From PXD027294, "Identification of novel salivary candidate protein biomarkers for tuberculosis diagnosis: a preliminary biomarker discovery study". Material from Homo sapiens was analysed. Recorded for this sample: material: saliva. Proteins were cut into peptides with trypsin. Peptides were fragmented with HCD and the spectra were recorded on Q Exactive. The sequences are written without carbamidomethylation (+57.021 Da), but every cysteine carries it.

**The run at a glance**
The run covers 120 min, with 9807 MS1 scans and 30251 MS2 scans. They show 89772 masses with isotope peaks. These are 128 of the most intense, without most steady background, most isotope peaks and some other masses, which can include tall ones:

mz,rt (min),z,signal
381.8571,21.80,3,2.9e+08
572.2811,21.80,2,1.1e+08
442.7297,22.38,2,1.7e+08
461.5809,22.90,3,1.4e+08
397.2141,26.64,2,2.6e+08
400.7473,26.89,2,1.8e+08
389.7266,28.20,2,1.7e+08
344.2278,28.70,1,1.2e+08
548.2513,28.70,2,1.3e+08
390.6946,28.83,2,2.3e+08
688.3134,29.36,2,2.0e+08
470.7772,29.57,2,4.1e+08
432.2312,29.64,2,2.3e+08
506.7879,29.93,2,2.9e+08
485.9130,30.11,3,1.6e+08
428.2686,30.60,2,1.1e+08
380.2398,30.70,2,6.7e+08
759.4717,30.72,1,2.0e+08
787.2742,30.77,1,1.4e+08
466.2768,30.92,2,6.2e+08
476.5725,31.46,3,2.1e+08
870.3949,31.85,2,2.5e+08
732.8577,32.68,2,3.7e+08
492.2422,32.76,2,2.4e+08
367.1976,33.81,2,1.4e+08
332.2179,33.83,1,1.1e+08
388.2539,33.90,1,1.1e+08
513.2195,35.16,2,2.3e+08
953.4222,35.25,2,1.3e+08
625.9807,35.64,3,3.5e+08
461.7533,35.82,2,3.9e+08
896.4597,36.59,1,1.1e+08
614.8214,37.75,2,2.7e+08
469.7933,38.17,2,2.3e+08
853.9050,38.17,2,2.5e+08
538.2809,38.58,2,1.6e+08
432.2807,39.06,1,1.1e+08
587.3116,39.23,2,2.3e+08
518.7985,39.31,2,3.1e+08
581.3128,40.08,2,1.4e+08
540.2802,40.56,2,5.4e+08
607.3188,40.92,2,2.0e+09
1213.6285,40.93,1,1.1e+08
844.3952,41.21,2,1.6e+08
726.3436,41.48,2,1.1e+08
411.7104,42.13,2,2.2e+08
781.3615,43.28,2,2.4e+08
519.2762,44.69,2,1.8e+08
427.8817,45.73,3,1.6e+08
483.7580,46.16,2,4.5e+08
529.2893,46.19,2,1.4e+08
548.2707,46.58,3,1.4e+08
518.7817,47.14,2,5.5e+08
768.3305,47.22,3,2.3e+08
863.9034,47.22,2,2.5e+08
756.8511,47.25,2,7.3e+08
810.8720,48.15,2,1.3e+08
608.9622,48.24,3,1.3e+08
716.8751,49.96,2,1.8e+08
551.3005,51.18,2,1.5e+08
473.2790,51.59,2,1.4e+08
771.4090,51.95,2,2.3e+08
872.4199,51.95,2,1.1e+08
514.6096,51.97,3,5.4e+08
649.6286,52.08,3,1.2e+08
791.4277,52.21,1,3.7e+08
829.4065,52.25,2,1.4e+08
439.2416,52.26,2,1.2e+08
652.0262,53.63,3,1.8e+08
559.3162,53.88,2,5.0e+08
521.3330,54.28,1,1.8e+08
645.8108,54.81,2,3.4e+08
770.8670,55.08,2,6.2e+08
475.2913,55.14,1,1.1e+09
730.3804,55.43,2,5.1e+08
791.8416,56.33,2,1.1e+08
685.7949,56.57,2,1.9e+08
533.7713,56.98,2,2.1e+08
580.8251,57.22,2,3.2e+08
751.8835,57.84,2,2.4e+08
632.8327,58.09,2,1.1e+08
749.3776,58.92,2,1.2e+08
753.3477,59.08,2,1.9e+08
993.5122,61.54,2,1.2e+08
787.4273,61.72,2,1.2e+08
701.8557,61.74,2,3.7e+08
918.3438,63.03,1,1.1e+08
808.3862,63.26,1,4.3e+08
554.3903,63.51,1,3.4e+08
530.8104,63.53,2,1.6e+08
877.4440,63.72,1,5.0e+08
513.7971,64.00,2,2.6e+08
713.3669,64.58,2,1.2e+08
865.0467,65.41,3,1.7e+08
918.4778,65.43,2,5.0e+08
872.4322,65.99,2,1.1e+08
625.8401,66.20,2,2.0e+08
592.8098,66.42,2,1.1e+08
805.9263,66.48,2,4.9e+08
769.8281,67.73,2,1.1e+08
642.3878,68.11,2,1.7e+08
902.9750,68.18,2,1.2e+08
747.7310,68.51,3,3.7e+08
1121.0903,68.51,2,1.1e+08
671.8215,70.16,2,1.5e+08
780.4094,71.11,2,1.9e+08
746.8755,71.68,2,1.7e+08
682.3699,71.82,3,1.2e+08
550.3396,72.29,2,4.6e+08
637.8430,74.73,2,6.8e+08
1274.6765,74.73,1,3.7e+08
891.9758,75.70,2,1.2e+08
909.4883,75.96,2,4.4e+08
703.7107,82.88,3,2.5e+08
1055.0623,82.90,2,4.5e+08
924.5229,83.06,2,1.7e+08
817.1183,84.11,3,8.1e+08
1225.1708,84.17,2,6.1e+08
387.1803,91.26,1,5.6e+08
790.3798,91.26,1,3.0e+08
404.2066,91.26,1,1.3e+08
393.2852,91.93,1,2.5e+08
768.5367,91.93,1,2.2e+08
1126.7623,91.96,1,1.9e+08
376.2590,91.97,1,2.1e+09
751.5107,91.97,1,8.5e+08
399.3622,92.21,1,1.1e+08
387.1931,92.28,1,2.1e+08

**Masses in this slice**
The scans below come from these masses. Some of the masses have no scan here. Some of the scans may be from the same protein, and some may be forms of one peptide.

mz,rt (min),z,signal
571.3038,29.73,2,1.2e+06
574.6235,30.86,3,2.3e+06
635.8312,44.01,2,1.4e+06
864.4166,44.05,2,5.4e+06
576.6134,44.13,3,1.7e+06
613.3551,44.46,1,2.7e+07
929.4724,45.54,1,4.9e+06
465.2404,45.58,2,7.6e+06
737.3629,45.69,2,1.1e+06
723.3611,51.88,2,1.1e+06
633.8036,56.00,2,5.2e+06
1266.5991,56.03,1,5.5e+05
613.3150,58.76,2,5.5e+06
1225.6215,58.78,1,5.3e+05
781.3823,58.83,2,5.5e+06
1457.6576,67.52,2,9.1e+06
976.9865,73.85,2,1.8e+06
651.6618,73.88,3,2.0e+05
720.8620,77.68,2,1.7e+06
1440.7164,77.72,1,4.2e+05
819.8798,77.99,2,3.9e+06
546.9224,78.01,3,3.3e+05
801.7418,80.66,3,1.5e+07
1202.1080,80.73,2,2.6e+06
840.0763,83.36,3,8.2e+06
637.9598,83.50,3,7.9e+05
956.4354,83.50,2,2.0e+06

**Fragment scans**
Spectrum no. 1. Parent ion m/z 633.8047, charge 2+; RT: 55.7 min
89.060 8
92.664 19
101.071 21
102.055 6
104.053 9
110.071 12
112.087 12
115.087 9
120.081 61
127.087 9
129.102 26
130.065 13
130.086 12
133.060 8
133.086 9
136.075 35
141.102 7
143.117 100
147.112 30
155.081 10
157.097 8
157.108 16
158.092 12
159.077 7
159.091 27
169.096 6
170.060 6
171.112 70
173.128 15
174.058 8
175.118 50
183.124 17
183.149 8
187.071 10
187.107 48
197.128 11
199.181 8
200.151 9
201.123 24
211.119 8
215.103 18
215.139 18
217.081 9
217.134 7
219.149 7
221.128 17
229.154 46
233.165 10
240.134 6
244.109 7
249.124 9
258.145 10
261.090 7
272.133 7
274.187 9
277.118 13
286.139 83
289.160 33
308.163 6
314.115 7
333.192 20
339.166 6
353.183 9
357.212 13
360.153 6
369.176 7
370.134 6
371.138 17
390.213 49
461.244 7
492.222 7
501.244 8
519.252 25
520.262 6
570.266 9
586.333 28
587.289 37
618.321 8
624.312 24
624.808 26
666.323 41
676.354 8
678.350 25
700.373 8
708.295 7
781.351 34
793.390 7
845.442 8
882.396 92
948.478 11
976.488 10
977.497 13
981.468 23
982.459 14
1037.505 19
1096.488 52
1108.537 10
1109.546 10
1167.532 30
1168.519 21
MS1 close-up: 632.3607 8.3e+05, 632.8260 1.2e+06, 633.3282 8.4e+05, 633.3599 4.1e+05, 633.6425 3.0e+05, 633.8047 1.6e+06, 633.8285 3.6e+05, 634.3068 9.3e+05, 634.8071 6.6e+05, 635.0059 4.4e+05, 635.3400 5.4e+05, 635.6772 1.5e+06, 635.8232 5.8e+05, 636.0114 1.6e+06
Plausible peptides: {"VADVTDFEGWK": "99%"}
Protein: Galectin-3-binding protein (LGALS3BP, Q08380)
Fragment matches: 147.112 (y1), 333.192 (y2), 390.213 (y3), 519.252 (y4), 666.323 (y5), 781.351 (y6), 882.396 (y7), 981.468 (y8), 1096.488 (y9), 1167.532 (y10), 171.112 (b2), 286.139 (b3), 129.102 (y1-H2O), 130.086 (y1-NH3), 501.244 (y4-H2O), 143.117 (a2), 258.145 (a3), 159.077 (int. AD-CO), 173.128 (int. VT-CO), 187.071 (int. AD), 187.107 (int. DV-CO), 201.123 (int. VT), 215.103 (int. DV), 217.081 (int. TD), 244.109 (int. GW), 249.124 (int. FE-CO), 277.118 (int. FE), 102.055 (imm(E)), 120.081 (imm(F)), 159.091 (imm(W))

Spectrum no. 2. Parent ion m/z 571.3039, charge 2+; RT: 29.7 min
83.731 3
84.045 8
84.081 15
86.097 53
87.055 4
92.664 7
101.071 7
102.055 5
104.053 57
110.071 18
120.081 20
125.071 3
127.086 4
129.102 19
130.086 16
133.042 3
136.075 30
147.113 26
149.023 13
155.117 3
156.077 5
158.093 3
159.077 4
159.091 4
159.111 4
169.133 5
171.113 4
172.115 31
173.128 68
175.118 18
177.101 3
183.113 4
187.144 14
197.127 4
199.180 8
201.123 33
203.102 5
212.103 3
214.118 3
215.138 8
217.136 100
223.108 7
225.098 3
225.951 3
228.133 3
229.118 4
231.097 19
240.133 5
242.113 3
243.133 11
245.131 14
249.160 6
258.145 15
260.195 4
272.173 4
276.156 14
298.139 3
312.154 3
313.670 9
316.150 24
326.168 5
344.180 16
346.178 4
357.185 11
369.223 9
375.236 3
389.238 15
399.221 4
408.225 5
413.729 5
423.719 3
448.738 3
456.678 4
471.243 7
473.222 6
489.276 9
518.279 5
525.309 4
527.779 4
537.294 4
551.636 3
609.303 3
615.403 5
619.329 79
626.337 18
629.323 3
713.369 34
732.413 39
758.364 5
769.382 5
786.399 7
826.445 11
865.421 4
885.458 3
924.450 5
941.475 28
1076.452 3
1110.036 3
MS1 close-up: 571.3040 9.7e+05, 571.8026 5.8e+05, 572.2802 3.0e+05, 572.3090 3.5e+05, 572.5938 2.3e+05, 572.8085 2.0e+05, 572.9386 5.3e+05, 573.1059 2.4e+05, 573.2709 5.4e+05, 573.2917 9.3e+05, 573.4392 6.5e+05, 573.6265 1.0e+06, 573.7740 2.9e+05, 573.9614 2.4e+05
Plausible peptides: {"SLDLSHNSLR": "99%"}
Protein: Monocyte differentiation antigen CD14 (CD14, P08571)
Fragment matches: 175.118 (y1), 375.236 (y3), 489.276 (y4), 626.337 (y5), 313.670 (y5^2), 713.369 (y6), 357.185 (y6^2), 826.445 (y7), 413.729 (y7^2), 941.475 (y8), 471.243 (y8^2), 527.779 (y9^2), 201.123 (b2), 316.150 (b3), 158.093 (y1-NH3), 609.303 (y5-NH3), 924.450 (y8-NH3), 183.113 (b2-H2O), 298.139 (b3-H2O), 173.128 (a2), 86.097 (imm(L/I)), 87.055 (imm(N)), 110.071 (imm(H))

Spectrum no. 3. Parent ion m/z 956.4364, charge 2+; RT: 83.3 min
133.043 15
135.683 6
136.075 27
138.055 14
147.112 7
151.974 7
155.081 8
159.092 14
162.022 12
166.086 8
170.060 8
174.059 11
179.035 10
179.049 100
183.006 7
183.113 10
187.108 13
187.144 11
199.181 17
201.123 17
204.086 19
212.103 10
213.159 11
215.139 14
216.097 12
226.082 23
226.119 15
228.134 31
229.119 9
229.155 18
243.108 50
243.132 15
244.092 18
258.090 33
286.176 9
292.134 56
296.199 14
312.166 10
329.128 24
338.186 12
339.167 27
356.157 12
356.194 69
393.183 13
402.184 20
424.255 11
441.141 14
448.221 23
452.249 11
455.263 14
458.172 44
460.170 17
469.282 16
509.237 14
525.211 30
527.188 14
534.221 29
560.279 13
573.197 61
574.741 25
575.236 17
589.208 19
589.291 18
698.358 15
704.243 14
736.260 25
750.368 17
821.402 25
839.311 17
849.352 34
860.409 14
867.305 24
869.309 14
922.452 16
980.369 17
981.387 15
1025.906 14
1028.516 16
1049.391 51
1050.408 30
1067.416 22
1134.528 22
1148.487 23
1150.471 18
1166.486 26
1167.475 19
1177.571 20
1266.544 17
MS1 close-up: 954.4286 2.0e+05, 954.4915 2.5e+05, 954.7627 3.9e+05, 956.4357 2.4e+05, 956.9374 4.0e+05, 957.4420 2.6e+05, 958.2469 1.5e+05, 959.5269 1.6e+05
Plausible peptides: {"MPCAEDYLSVVLNQLC": "99%"}
Protein: Albumin (ALB, P02768)
Fragment matches: 179.049 (y1), 292.134 (y2), 460.170 (b4), 589.208 (b5), 704.243 (b6), 867.305 (b7), 980.369 (b8), 1067.416 (b9), 1166.486 (b10), 402.184 (y3-H2O), 1049.391 (b9-H2O), 1148.487 (b10-H2O), 839.311 (a7), 286.176 (int. SVV), 329.128 (int. PCA), 356.194 (int. LNQ), 455.263 (int. VLNQ), 458.172 (int. PCAE), 573.197 (int. PCAED), 736.260 (int. PCAEDY), 133.043 (imm(C(cam))), 136.075 (imm(Y))

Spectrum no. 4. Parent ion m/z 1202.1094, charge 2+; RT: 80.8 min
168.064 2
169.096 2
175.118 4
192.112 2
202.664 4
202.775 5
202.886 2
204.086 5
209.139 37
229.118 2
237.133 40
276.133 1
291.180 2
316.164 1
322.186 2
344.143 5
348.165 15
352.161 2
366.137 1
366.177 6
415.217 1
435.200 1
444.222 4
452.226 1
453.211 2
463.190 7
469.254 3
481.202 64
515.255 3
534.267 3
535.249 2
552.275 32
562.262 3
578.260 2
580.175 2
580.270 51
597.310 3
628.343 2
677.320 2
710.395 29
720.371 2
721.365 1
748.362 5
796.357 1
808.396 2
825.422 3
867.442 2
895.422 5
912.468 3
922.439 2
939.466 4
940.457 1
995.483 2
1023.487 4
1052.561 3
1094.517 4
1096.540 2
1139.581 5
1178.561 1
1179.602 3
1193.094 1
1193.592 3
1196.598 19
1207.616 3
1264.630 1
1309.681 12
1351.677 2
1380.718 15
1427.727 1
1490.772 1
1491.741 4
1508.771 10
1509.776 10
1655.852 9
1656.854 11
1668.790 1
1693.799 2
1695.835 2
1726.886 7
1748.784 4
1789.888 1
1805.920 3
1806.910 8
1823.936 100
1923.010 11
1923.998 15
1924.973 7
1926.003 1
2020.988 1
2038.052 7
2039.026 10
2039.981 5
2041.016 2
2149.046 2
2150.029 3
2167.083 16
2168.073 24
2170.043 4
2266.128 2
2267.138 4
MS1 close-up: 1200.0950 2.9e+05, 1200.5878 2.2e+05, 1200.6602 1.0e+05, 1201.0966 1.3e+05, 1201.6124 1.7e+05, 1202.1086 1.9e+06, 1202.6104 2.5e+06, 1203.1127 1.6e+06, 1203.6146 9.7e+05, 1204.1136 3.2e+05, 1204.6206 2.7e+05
Plausible peptides: {"HVEDVPAFQALGSLNDLQFFR": "99%"}
Protein: Zinc-alpha-2-glycoprotein (AZGP1, P25311)
Fragment matches: 175.118 (y1), 322.186 (y2), 469.254 (y3), 597.310 (y4), 710.395 (y5), 825.422 (y6), 939.466 (y7), 1052.561 (y8), 1139.581 (y9), 1196.598 (y10), 1309.681 (y11), 1380.718 (y12), 1508.771 (y13), 1655.852 (y14), 1726.886 (y15), 1823.936 (y16), 912.468 (y16^2), 1923.010 (y17), 2038.052 (y18), 2167.083 (y19), 2266.128 (y20), 237.133 (b2), 366.177 (b3), 481.202 (b4), 580.270 (b5), 677.320 (b6), 748.362 (b7), 895.422 (b8), 1023.487 (b9), 1094.517 (b10), 1207.616 (b11), 1264.630 (b12), 1351.677 (b13), 1693.799 (b16), 1806.910 (b17), 452.226 (y3-NH3), 808.396 (y6-NH3), 922.439 (y7-NH3), 1490.772 (y13-H2O), 1491.741 (y13-NH3), 1805.920 (y16-H2O), 2020.988 (y18-NH3), 2149.046 (y19-H2O), 2150.029 (y19-NH3), 348.165 (b3-H2O), 463.190 (b4-H2O), 562.262 (b5-H2O), 1789.888 (b17-NH3), 209.139 (a2), 453.211 (a4), 552.275 (a5), 1193.094 (p-H2O^2), 1193.592 (p-NH3^2), 169.096 (int. PA), 229.118 (int. VE), 276.133 (int. FQ), 316.164 (int. PAF), 344.143 (int. VED), 444.222 (int. PAFQ), 515.255 (int. PAFQA), 628.343 (int. PAFQAL), 1509.776 (y13 isotope), 1656.854 (y14 isotope), 1923.998 (y17 isotope), 2168.073 (y19 isotope), 2267.138 (y20 isotope)

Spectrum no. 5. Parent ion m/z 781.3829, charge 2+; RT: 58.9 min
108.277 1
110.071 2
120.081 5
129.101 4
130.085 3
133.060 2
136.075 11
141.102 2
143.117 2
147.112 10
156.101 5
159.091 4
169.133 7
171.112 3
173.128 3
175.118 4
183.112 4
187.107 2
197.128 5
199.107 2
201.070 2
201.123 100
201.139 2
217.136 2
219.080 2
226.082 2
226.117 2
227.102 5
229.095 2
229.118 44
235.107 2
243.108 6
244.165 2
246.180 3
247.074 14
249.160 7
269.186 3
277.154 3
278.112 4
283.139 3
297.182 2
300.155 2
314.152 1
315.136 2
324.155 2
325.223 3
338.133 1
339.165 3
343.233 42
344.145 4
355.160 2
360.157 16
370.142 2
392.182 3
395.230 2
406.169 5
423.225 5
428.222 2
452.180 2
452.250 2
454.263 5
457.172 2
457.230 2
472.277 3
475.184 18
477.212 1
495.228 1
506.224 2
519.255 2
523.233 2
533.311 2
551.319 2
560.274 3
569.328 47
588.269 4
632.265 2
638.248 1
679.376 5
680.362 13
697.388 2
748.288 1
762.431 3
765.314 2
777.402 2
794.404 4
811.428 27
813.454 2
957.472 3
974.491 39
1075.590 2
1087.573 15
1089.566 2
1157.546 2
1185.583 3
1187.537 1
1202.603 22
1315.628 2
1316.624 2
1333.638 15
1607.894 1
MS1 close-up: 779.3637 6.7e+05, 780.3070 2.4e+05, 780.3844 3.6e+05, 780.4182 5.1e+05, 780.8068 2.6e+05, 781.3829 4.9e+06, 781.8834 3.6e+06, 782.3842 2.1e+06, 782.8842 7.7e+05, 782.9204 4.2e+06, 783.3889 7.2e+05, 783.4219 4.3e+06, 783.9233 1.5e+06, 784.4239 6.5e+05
Plausible peptides: {"DIMDLYNQPEPVK": "99%"}
Protein: Interleukin-36 alpha (IL36A, Q9UHA7)
Fragment matches: 147.112 (y1), 246.180 (y2), 343.233 (y3), 472.277 (y4), 569.328 (y5), 697.388 (y6), 811.428 (y7), 974.491 (y8), 1087.573 (y9), 1202.603 (y10), 1333.638 (y11), 229.118 (b2), 360.157 (b3), 475.184 (b4), 588.269 (b5), 129.101 (y1-H2O), 130.085 (y1-NH3), 325.223 (y3-H2O), 454.263 (y4-H2O), 551.319 (y5-H2O), 679.376 (y6-H2O), 680.362 (y6-NH3), 794.404 (y7-NH3), 957.472 (y8-NH3), 1185.583 (y10-NH3), 1315.628 (y11-H2O), 1316.624 (y11-NH3), 457.172 (b4-H2O), 201.123 (a2), 560.274 (a5), 169.133 (int. PV-CO), 197.128 (int. PV), 199.107 (int. PE-CO), 219.080 (int. MD-CO), 226.117 (int. QP), 227.102 (int. PE), 243.108 (int. NQ), 247.074 (int. MD), 249.160 (int. LY-CO), 277.154 (int. LY), 278.112 (int. YN), 324.155 (int. PEP), 355.160 (int. QPE), 392.182 (int. DLY), 406.169 (int. YNQ), 423.225 (int. PEPV), 506.224 (int. DLYN), 519.255 (int. LYNQ), 136.075 (imm(Y))

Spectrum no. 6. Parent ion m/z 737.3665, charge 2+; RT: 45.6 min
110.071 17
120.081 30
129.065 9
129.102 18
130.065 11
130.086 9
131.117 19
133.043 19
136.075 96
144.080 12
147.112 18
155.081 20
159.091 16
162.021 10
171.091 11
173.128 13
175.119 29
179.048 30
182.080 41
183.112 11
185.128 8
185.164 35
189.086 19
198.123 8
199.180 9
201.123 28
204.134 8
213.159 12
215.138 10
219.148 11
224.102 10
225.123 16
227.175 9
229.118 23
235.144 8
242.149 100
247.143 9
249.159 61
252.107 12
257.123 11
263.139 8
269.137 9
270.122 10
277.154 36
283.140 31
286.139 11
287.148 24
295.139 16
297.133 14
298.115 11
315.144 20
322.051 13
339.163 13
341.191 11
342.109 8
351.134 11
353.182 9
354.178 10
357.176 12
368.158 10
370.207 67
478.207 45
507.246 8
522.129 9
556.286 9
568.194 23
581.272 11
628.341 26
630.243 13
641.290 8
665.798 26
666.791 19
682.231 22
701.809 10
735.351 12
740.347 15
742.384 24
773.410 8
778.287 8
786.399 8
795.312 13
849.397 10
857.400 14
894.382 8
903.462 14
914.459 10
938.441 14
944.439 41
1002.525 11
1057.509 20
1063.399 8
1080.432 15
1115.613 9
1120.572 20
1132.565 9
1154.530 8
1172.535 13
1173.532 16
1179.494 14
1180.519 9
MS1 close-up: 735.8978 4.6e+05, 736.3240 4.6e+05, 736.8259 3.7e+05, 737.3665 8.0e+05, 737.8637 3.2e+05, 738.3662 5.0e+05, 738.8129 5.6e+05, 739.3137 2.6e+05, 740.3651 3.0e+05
Plausible peptides: {"TSLDLSDNPGLGER": "90%"}
Protein: Monocyte differentiation antigen CD14 (CD14, P08571)
Fragment matches: 175.119 (y1), 628.341 (y6), 742.384 (y7), 857.400 (y8), 944.439 (y9), 1057.509 (y10), 1172.535 (y11), 189.086 (b2), 1154.530 (y11-H2O), 1173.532 (y11 isotope)

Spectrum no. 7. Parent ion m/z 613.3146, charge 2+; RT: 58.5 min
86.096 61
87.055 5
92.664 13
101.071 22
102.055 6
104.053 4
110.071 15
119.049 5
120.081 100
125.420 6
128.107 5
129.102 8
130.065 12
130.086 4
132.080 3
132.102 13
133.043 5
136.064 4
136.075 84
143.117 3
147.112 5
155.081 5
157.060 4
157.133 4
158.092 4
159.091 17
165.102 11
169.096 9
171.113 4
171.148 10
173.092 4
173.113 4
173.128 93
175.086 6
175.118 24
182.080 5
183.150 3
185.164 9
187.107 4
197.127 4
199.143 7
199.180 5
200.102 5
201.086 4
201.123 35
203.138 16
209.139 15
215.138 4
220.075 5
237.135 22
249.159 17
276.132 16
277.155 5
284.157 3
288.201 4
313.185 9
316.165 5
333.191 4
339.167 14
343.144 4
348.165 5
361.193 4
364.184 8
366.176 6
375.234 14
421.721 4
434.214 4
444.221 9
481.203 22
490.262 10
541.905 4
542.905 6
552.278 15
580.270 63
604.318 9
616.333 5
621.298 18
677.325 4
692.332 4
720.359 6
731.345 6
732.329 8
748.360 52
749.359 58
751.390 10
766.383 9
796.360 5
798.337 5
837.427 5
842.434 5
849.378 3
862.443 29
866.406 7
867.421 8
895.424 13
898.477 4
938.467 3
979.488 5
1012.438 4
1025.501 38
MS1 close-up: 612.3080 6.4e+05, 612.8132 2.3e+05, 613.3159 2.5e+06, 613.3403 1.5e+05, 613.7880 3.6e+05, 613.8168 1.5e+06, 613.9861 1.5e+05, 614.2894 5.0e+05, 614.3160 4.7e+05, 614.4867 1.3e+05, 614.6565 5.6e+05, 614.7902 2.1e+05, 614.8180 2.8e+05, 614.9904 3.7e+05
Against scan 4, this peptide measures about 1177.59 Da lighter. Shared peaks include that scan's b2, b3, b4, b5, b6, b7 and b8.
Plausible peptides: {"HVEDVPAFQAL": "99%"}
Protein: Zinc-alpha-2-glycoprotein (AZGP1, P25311)
Fragment matches: 132.102 (y1), 203.138 (y2), 237.135 (b2), 366.176 (b3), 481.203 (b4), 580.270 (b5), 677.325 (b6), 339.167 (b6^2), 748.360 (b7), 895.424 (b8), 313.185 (y3-H2O), 842.434 (y8-H2O), 348.165 (b3-H2O), 209.139 (a2), 552.278 (a5), 316.165 (int. PAF), 444.221 (int. PAFQ), 86.096 (imm(L/I)), 101.071 (imm(Q)), 102.055 (imm(E)), 110.071 (imm(H)), 120.081 (imm(F))

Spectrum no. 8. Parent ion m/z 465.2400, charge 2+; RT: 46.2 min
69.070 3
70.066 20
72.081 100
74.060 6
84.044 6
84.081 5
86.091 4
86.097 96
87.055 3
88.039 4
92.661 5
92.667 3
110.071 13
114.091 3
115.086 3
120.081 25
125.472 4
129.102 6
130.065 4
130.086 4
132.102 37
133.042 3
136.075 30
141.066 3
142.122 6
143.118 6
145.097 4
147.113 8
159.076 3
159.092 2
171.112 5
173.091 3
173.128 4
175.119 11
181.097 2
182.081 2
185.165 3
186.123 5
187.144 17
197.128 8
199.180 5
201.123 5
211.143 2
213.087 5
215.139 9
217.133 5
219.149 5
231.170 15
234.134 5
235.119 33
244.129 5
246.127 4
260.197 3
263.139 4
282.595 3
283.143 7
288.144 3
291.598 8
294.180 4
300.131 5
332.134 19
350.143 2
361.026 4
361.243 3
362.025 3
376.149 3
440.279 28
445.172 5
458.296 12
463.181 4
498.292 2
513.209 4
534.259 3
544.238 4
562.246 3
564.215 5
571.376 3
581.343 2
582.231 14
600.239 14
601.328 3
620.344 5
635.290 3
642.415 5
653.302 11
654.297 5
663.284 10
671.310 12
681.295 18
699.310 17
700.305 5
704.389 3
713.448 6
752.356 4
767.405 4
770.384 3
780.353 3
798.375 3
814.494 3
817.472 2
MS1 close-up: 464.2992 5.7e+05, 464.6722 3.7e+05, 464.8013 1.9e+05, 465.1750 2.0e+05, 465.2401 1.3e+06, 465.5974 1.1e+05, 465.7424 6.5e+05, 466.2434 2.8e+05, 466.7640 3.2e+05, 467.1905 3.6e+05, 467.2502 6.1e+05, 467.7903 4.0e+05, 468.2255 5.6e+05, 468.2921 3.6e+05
Plausible peptides: {"HPDYSVVL": "98%"}
Protein: Albumin (ALB, P02768)
Fragment matches: 132.102 (y1), 231.170 (y2), 235.119 (b2), 350.143 (b3), 513.209 (b4), 600.239 (b5), 699.310 (b6), 798.375 (b7), 114.091 (y1-H2O), 332.134 (b3-H2O), 582.231 (b5-H2O), 681.295 (b6-H2O), 671.310 (a6), 770.384 (a7), 213.087 (int. PD), 376.149 (int. PDY), 463.181 (int. PDYS), 562.246 (int. PDYSV), 70.066 (imm(P)), 72.081 (imm(V)), 86.097 (imm(L/I)), 88.039 (imm(D)), 110.071 (imm(H)), 136.075 (imm(Y))

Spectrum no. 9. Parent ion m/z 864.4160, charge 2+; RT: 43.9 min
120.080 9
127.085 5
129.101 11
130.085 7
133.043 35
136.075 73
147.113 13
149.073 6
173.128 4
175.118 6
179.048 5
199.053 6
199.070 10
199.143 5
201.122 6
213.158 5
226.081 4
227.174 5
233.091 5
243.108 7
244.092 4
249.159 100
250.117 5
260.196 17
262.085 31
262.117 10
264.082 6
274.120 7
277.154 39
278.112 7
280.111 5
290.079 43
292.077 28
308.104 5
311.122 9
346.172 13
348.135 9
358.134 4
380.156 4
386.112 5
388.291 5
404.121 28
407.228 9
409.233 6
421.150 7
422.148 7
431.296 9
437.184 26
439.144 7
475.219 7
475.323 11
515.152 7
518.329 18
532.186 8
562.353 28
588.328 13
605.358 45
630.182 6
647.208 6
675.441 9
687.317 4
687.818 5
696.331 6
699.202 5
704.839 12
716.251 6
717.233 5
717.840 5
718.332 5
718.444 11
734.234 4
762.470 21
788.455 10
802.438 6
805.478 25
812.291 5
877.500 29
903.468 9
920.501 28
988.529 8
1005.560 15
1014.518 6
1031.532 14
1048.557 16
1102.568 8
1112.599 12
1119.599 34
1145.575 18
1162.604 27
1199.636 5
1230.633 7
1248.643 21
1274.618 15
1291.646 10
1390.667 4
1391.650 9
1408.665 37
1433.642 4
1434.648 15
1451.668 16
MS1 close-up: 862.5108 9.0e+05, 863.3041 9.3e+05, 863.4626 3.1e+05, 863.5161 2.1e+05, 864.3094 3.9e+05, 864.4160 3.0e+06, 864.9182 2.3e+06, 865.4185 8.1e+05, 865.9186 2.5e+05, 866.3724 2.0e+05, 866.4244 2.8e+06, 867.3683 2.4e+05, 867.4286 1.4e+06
Plausible peptides: {"YICENQDSISSK[+43.0058]LK": "90%"}
Protein: Albumin (ALB, P02768)
Fragment matches: 147.113 (y1), 260.196 (y2), 431.296 (y3), 518.329 (y4), 605.358 (y5), 718.444 (y6), 805.478 (y7), 920.501 (y8), 1048.557 (y9), 1162.604 (y10), 1291.646 (y11), 1451.668 (y12), 277.154 (b2), 437.184 (b3), 129.101 (y1-H2O), 130.085 (y1-NH3), 588.328 (y5-NH3), 788.455 (y7-NH3), 903.468 (y8-NH3), 1031.532 (y9-NH3), 1145.575 (y10-NH3), 1274.618 (y11-NH3), 1434.648 (y12-NH3), 249.159 (a2), 173.128 (int. SI-CO), 201.122 (int. SI), 226.081 (int. EN-H2O), 243.108 (int. NQ), 244.092 (int. EN), 262.085 (int. CE-CO), 274.120 (int. IC), 290.079 (int. CE), 346.172 (int. SSK[+43.0058]), 358.134 (int. NQD), 386.112 (int. CEN-H2O), 404.121 (int. CEN), 133.043 (imm(C(cam))), 136.075 (imm(Y))

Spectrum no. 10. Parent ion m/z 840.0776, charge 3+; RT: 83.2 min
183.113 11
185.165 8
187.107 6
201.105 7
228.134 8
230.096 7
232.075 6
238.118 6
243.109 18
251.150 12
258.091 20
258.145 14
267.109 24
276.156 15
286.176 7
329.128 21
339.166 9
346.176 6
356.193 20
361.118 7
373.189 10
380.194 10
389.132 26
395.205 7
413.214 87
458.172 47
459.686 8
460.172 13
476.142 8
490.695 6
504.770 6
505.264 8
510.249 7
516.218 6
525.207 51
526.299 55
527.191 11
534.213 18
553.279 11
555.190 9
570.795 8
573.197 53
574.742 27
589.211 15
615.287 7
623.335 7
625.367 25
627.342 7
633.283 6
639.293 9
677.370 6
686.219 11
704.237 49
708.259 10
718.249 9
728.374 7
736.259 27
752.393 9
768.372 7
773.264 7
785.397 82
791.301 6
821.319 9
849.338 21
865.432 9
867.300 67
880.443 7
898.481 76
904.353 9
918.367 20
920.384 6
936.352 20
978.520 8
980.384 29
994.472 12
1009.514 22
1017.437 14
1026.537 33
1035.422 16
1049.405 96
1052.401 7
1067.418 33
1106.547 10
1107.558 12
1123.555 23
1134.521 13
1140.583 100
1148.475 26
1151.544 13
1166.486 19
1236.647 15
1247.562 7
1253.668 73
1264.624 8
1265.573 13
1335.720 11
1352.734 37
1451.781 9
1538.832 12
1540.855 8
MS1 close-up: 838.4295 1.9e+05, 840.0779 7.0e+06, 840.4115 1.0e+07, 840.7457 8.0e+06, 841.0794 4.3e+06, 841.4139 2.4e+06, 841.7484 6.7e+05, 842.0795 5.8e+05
Plausible peptides: {"PMCAEDYLSVVLNQLCVLHEK": "50%", "MPCAEDYLSVVLNQLCVLHEK": "25%"}
Fragment matches for the first candidate: 276.156 (y2), 413.214 (y3), 526.299 (y4), 625.367 (y5), 785.397 (y6), 898.481 (y7), 1026.537 (y8), 1140.583 (y9), 570.795 (y9^2), 1253.668 (y10), 627.342 (y10^2), 1352.734 (y11), 1538.832 (y13), 389.132 (b3), 460.172 (b4), 589.211 (b5), 704.237 (b6), 867.300 (b7), 980.384 (b8), 1067.418 (b9), 1166.486 (b10), 258.145 (y2-H2O), 395.205 (y3-H2O), 768.372 (y6-NH3), 1009.514 (y8-NH3), 504.770 (y8-H2O^2), 505.264 (y8-NH3^2), 1123.555 (y9-NH3), 1236.647 (y10-NH3), 1335.720 (y11-NH3), 1049.405 (b9-H2O), 1148.475 (b10-H2O), 201.105 (a2), 187.107 (int. SV), 228.134 (int. LN), 232.075 (int. CA), 243.109 (int. NQ), 251.150 (int. LH), 267.109 (int. HE), 286.176 (int. SVV), 356.193 (int. LNQ), 361.118 (int. CAE), 373.189 (int. LCV), 380.194 (int. LHE), 476.142 (int. CAED), 510.249 (int. CVLH)

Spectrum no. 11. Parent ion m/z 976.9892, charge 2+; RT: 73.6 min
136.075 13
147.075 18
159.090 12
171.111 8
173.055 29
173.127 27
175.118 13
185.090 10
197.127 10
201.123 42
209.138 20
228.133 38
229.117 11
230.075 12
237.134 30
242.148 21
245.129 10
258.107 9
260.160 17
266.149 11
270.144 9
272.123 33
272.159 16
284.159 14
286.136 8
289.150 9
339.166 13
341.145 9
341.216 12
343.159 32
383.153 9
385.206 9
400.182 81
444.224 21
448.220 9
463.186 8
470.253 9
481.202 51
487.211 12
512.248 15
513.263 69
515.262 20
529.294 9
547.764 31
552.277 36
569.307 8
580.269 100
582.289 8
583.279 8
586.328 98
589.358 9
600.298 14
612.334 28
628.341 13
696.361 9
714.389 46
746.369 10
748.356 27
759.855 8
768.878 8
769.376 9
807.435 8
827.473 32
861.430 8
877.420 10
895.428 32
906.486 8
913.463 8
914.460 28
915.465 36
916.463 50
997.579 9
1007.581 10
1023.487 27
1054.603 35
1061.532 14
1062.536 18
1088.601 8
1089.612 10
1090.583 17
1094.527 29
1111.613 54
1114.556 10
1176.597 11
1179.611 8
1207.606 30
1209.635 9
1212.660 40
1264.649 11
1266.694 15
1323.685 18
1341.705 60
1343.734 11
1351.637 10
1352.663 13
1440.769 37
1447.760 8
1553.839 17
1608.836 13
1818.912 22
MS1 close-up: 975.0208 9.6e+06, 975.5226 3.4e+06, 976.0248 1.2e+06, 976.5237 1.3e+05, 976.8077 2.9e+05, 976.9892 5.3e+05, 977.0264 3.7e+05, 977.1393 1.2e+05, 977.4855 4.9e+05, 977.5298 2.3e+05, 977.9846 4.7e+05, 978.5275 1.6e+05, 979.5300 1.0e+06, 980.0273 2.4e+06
Relative to scan 4, the neutral mass is about 450.24 Da lighter. Shared peaks include scan 4's b2, b4, b5, b7, b8, b9, b10 and b11. Moved by the same mass: that scan's y4 to 147.075 (y1 here), y5 to 260.160 (y2 here), y10 to 746.369 (y7 here).
Plausible peptides: {"HVEDVPAFQALGSLNDLQ": "99%"}
Protein: Zinc-alpha-2-glycoprotein (AZGP1, P25311)
Fragment matches: 147.075 (y1), 260.160 (y2), 746.369 (y7), 237.134 (b2), 481.202 (b4), 580.269 (b5), 748.356 (b7), 895.428 (b8), 1023.487 (b9), 512.248 (b9^2), 1094.527 (b10), 547.764 (b10^2), 1207.606 (b11), 242.148 (y2-H2O), 913.463 (y9-NH3), 463.186 (b4-H2O), 877.420 (b8-H2O), 209.138 (a2), 552.277 (a5), 1179.611 (a11), 343.159 (int. LND), 444.224 (int. PAFQ), 515.262 (int. PAFQA), 628.341 (int. PAFQAL)

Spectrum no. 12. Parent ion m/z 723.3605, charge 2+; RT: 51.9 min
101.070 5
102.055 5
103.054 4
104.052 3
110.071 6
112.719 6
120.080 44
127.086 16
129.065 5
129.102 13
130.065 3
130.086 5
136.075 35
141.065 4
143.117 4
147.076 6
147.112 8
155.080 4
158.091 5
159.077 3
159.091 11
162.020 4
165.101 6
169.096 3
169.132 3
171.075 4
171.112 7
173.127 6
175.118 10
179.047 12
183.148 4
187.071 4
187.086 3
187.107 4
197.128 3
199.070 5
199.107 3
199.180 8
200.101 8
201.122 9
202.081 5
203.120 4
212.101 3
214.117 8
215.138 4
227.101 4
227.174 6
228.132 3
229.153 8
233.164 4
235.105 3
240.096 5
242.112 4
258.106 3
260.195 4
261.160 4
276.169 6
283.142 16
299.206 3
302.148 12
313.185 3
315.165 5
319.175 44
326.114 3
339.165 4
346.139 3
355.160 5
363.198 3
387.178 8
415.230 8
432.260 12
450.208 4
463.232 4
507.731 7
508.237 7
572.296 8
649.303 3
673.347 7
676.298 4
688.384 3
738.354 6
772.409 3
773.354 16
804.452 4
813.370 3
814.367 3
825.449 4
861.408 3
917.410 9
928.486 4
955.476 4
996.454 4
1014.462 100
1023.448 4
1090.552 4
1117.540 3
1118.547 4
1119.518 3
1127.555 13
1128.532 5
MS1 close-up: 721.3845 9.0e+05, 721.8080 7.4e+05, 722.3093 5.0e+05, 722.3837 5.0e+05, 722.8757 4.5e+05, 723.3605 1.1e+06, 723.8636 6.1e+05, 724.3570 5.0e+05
Plausible peptides: {"FK[+43.0058]IPGSPPESMGR": "80%", "[+43.0058]-FKIPGSPPESMGR": "10%"}
Protein: Rab GDP dissociation inhibitor beta (GDI2, P50395)
Fragment matches for the first candidate: 175.118 (y1), 450.208 (y4), 676.298 (y6), 773.354 (y7), 387.178 (y7^2), 917.410 (y9), 1014.462 (y10), 507.731 (y10^2), 1127.555 (y11), 319.175 (b2), 432.260 (b3), 158.091 (y1-NH3), 996.454 (y10-H2O), 302.148 (b2-NH3), 415.230 (b3-NH3), 127.086 (int. PG-CO), 155.080 (int. PG), 199.107 (int. PE-CO), 227.101 (int. PE), 242.112 (int. PGS), 339.165 (int. PGSP), 102.055 (imm(E)), 104.052 (imm(M)), 120.080 (imm(F)), 508.237 (y10^2 isotope)

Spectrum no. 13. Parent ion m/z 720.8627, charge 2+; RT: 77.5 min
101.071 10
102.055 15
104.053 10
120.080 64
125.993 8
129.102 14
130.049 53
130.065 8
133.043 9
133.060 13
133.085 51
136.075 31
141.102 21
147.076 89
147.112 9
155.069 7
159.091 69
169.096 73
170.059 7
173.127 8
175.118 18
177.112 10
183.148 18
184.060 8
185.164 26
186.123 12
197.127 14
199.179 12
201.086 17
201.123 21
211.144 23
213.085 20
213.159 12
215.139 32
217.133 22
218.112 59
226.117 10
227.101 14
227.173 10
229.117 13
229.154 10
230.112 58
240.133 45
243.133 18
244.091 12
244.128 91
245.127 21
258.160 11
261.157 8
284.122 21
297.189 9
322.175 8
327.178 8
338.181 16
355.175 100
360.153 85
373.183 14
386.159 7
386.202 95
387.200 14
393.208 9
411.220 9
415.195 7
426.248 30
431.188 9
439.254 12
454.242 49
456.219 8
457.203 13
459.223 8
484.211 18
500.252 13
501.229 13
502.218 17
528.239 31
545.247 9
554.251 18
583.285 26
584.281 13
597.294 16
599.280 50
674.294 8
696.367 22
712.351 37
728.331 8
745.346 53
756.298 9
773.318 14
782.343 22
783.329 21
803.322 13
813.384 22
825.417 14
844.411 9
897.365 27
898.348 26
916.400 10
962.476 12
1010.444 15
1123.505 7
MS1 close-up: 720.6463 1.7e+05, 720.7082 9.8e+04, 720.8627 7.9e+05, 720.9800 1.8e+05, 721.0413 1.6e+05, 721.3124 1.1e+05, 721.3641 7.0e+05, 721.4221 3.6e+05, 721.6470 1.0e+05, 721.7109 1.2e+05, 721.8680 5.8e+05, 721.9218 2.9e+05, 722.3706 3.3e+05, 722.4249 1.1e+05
Plausible peptides: {"EIPAWVPFDPAAQ": "99%"}
Protein: Zinc-alpha-2-glycoprotein (AZGP1, P25311)
Fragment matches: 147.076 (y1), 218.112 (y2), 386.202 (y4), 501.229 (y5), 745.346 (y7), 844.411 (y8), 243.133 (b2), 411.220 (b4), 597.294 (b5), 696.367 (b6), 130.049 (y1-NH3), 201.086 (y2-NH3), 728.331 (y7-NH3), 322.175 (b3-H2O), 393.208 (b4-H2O), 102.055 (a1), 215.139 (a2), 712.351 (p-NH3^2), 240.133 (int. PAA), 284.122 (int. DPA), 355.175 (int. PAW), 360.153 (int. PFD), 431.188 (int. FDPA), 454.242 (int. PAWV), 457.203 (int. PFDP), 459.223 (int. VPFD), 528.239 (int. PFDPA), 599.280 (int. PFDPAA), 101.071 (imm(Q)), 120.080 (imm(F)), 159.091 (imm(W))

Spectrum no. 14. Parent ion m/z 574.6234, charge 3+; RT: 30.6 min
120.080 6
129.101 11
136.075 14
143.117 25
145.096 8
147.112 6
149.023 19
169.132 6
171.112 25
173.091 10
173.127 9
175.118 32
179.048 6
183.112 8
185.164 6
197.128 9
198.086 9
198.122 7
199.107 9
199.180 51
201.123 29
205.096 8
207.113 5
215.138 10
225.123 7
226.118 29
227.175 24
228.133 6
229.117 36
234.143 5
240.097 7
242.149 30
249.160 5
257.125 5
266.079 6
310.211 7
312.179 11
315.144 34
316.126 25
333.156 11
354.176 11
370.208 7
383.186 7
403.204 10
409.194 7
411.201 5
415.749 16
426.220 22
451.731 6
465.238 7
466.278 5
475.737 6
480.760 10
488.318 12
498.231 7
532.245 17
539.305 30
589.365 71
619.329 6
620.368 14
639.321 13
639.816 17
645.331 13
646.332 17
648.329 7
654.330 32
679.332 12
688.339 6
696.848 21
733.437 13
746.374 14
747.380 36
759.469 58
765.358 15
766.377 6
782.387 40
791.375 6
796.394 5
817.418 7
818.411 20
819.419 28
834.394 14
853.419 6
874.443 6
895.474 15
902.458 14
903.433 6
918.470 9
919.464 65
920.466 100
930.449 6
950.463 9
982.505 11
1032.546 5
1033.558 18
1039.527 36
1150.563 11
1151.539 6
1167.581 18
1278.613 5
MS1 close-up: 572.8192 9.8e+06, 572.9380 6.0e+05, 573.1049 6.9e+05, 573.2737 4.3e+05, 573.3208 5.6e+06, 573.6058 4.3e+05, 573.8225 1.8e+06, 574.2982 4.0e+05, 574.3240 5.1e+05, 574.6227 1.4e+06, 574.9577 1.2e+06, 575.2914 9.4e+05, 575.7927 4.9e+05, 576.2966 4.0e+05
Plausible peptides: {"IDTPQQGSIQDINHR": "99%"}
Protein: Interleukin-36 alpha (IL36A, Q9UHA7)
Fragment matches: 175.118 (y1), 312.179 (y2), 426.220 (y3), 539.305 (y4), 654.330 (y5), 782.387 (y6), 895.474 (y7), 982.505 (y8), 1039.527 (y9), 1167.581 (y10), 648.329 (y11^2), 696.848 (y12^2), 747.380 (y13^2), 229.117 (b2), 409.194 (y3-NH3), 765.358 (y6-NH3), 383.186 (y6-NH3^2), 1150.563 (y10-NH3), 639.321 (y11-H2O^2), 639.816 (y11-NH3^2), 688.339 (y12-NH3^2), 1278.613 (b12-H2O), 201.123 (a2), 354.176 (int. PQQ), 411.201 (int. PQQG), 498.231 (int. PQQGS)

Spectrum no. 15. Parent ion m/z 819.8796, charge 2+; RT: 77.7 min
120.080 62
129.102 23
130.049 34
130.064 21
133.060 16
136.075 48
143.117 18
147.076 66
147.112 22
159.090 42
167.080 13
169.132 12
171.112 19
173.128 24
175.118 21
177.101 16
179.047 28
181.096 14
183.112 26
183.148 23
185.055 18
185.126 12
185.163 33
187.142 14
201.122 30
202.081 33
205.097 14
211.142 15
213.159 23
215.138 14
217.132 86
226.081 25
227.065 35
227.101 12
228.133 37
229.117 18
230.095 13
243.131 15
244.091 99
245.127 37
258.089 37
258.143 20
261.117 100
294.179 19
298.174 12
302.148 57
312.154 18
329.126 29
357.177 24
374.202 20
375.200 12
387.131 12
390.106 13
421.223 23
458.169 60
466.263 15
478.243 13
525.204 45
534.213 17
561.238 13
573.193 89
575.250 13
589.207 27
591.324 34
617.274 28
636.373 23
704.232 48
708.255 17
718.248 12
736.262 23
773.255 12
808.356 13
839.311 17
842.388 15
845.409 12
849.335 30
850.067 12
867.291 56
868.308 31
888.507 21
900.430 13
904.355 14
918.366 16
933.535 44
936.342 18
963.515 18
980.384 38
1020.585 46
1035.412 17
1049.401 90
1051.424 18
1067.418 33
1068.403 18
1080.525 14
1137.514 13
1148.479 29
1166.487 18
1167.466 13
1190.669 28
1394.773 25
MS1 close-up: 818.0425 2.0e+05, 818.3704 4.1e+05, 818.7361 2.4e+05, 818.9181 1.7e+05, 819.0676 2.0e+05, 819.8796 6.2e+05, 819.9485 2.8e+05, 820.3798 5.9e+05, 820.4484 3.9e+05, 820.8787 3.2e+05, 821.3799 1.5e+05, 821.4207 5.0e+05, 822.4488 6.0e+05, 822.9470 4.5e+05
Relative to scan 3, this peptide measures about 273.11 Da lighter. Shared peaks include scan 3's b5, b6, b7, b8, b9 and b10.
Plausible peptides: {"MPCAEDYLSVVLNQ": "99%"}
Protein: Albumin (ALB, P02768)
Fragment matches: 147.076 (y1), 261.117 (y2), 374.202 (y3), 589.207 (b5), 704.232 (b6), 867.291 (b7), 980.384 (b8), 1067.418 (b9), 1166.487 (b10), 130.049 (y1-NH3), 244.091 (y2-NH3), 357.177 (y3-NH3), 1049.401 (b9-H2O), 1148.479 (b10-H2O), 329.126 (int. PCA), 458.169 (int. PCAE), 573.193 (int. PCAED), 736.262 (int. PCAEDY), 136.075 (imm(Y))

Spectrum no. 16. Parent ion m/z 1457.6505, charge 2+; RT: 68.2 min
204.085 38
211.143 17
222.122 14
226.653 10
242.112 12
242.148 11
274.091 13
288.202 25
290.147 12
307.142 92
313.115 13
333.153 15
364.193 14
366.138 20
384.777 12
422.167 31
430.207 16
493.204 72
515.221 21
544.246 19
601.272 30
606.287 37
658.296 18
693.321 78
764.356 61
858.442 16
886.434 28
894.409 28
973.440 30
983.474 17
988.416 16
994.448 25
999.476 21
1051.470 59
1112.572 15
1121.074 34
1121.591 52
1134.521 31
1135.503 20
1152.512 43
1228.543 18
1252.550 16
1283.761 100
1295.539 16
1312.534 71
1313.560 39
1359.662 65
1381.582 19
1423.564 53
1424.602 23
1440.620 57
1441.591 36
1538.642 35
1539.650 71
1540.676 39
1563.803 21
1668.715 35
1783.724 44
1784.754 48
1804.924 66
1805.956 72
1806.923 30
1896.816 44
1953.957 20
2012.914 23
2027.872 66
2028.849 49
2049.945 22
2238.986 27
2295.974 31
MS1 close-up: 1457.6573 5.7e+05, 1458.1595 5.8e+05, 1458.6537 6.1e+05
Plausible peptides: {"AAFGQGSGPIMLDEVQCTGTEASLADCK with an M+1 precursor": "85%"}
Protein: Galectin-3-binding protein (LGALS3BP, Q08380)
Fragment matches: 307.142 (y2), 422.167 (y3), 493.204 (y4), 606.287 (y5), 693.321 (y6), 764.356 (y7), 994.448 (y9), 1051.470 (y10), 1152.512 (y11), 1312.534 (y12), 1440.620 (y13), 1539.650 (y14), 1668.715 (y15), 1783.724 (y16), 1896.816 (y17), 2027.872 (y18), 290.147 (b3), 886.434 (b10), 1134.521 (y11-H2O), 1135.503 (y11-NH3), 1295.539 (y12-NH3), 1423.564 (y13-NH3), 515.221 (b6-NH3), 601.272 (b7-H2O), 658.296 (b8-H2O), 999.476 (b11-H2O), 1228.543 (b13-NH3), 858.442 (a10), 211.143 (int. PI), 242.112 (int. SGP), 333.153 (int. FGQ)

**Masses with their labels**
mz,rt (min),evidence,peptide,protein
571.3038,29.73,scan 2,SLDLSHNSLR,CD14
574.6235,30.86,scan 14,IDTPQQGSIQDINHR,IL36A
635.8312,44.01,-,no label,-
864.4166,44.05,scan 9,YICENQDSISSK[+43.0058]LK,ALB
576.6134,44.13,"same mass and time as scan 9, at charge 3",YICENQDSISSK[+43.0058]LK,ALB
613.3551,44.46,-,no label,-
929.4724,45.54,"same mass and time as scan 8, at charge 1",HPDYSVVL,ALB
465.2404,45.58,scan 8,HPDYSVVL,ALB
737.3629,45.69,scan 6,TSLDLSDNPGLGER,CD14
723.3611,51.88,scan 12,FK[+43.0058]IPGSPPESMGR (site uncertain),GDI2
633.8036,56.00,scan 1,VADVTDFEGWK,LGALS3BP
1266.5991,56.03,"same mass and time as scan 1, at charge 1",VADVTDFEGWK,LGALS3BP
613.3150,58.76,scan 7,HVEDVPAFQAL,AZGP1
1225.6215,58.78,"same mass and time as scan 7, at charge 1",HVEDVPAFQAL,AZGP1
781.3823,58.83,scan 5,DIMDLYNQPEPVK,IL36A
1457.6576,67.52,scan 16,AAFGQGSGPIMLDEVQCTGTEASLADCK with an M+1 precursor,LGALS3BP
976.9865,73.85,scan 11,HVEDVPAFQALGSLNDLQ,AZGP1
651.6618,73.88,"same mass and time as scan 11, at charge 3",HVEDVPAFQALGSLNDLQ,AZGP1
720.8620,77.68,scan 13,EIPAWVPFDPAAQ,AZGP1
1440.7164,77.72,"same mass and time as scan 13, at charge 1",EIPAWVPFDPAAQ,AZGP1
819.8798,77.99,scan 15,MPCAEDYLSVVLNQ,ALB
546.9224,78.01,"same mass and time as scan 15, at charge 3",MPCAEDYLSVVLNQ,ALB
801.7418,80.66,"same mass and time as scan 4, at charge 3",HVEDVPAFQALGSLNDLQFFR,AZGP1
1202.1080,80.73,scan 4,HVEDVPAFQALGSLNDLQFFR,AZGP1
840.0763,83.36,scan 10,PMCAEDYLSVVLNQLCVLHEK (uncertain),-
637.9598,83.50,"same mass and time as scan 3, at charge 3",MPCAEDYLSVVLNQLC,ALB
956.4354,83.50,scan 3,MPCAEDYLSVVLNQLC,ALB

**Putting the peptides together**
- Scans 1 and 16: 2 peptides of Galectin-3-binding protein (LGALS3BP, Q08380). These scans cover residues 77-104 and 531-541 of its 585 residues.
- Scans 2 and 6: 2 peptides of Monocyte differentiation antigen CD14 (CD14, P08571). These scans cover residues 197-210 and 253-262 of its 375 residues.
- Scans 3, 8, 9 and 15: 4 peptides of Albumin (ALB, P02768). These scans cover residues 287-300, 362-369 and 470-485 of its 609 residues.
- Scans 4, 7, 11 and 13: 4 peptides of Zinc-alpha-2-glycoprotein (AZGP1, P25311). These scans cover residues 40-60 and 150-162 of its 298 residues.
- Scans 5 and 14: 2 peptides of Interleukin-36 alpha (IL36A, Q9UHA7). These scans cover residues 7-21 and 91-103 of its 158 residues.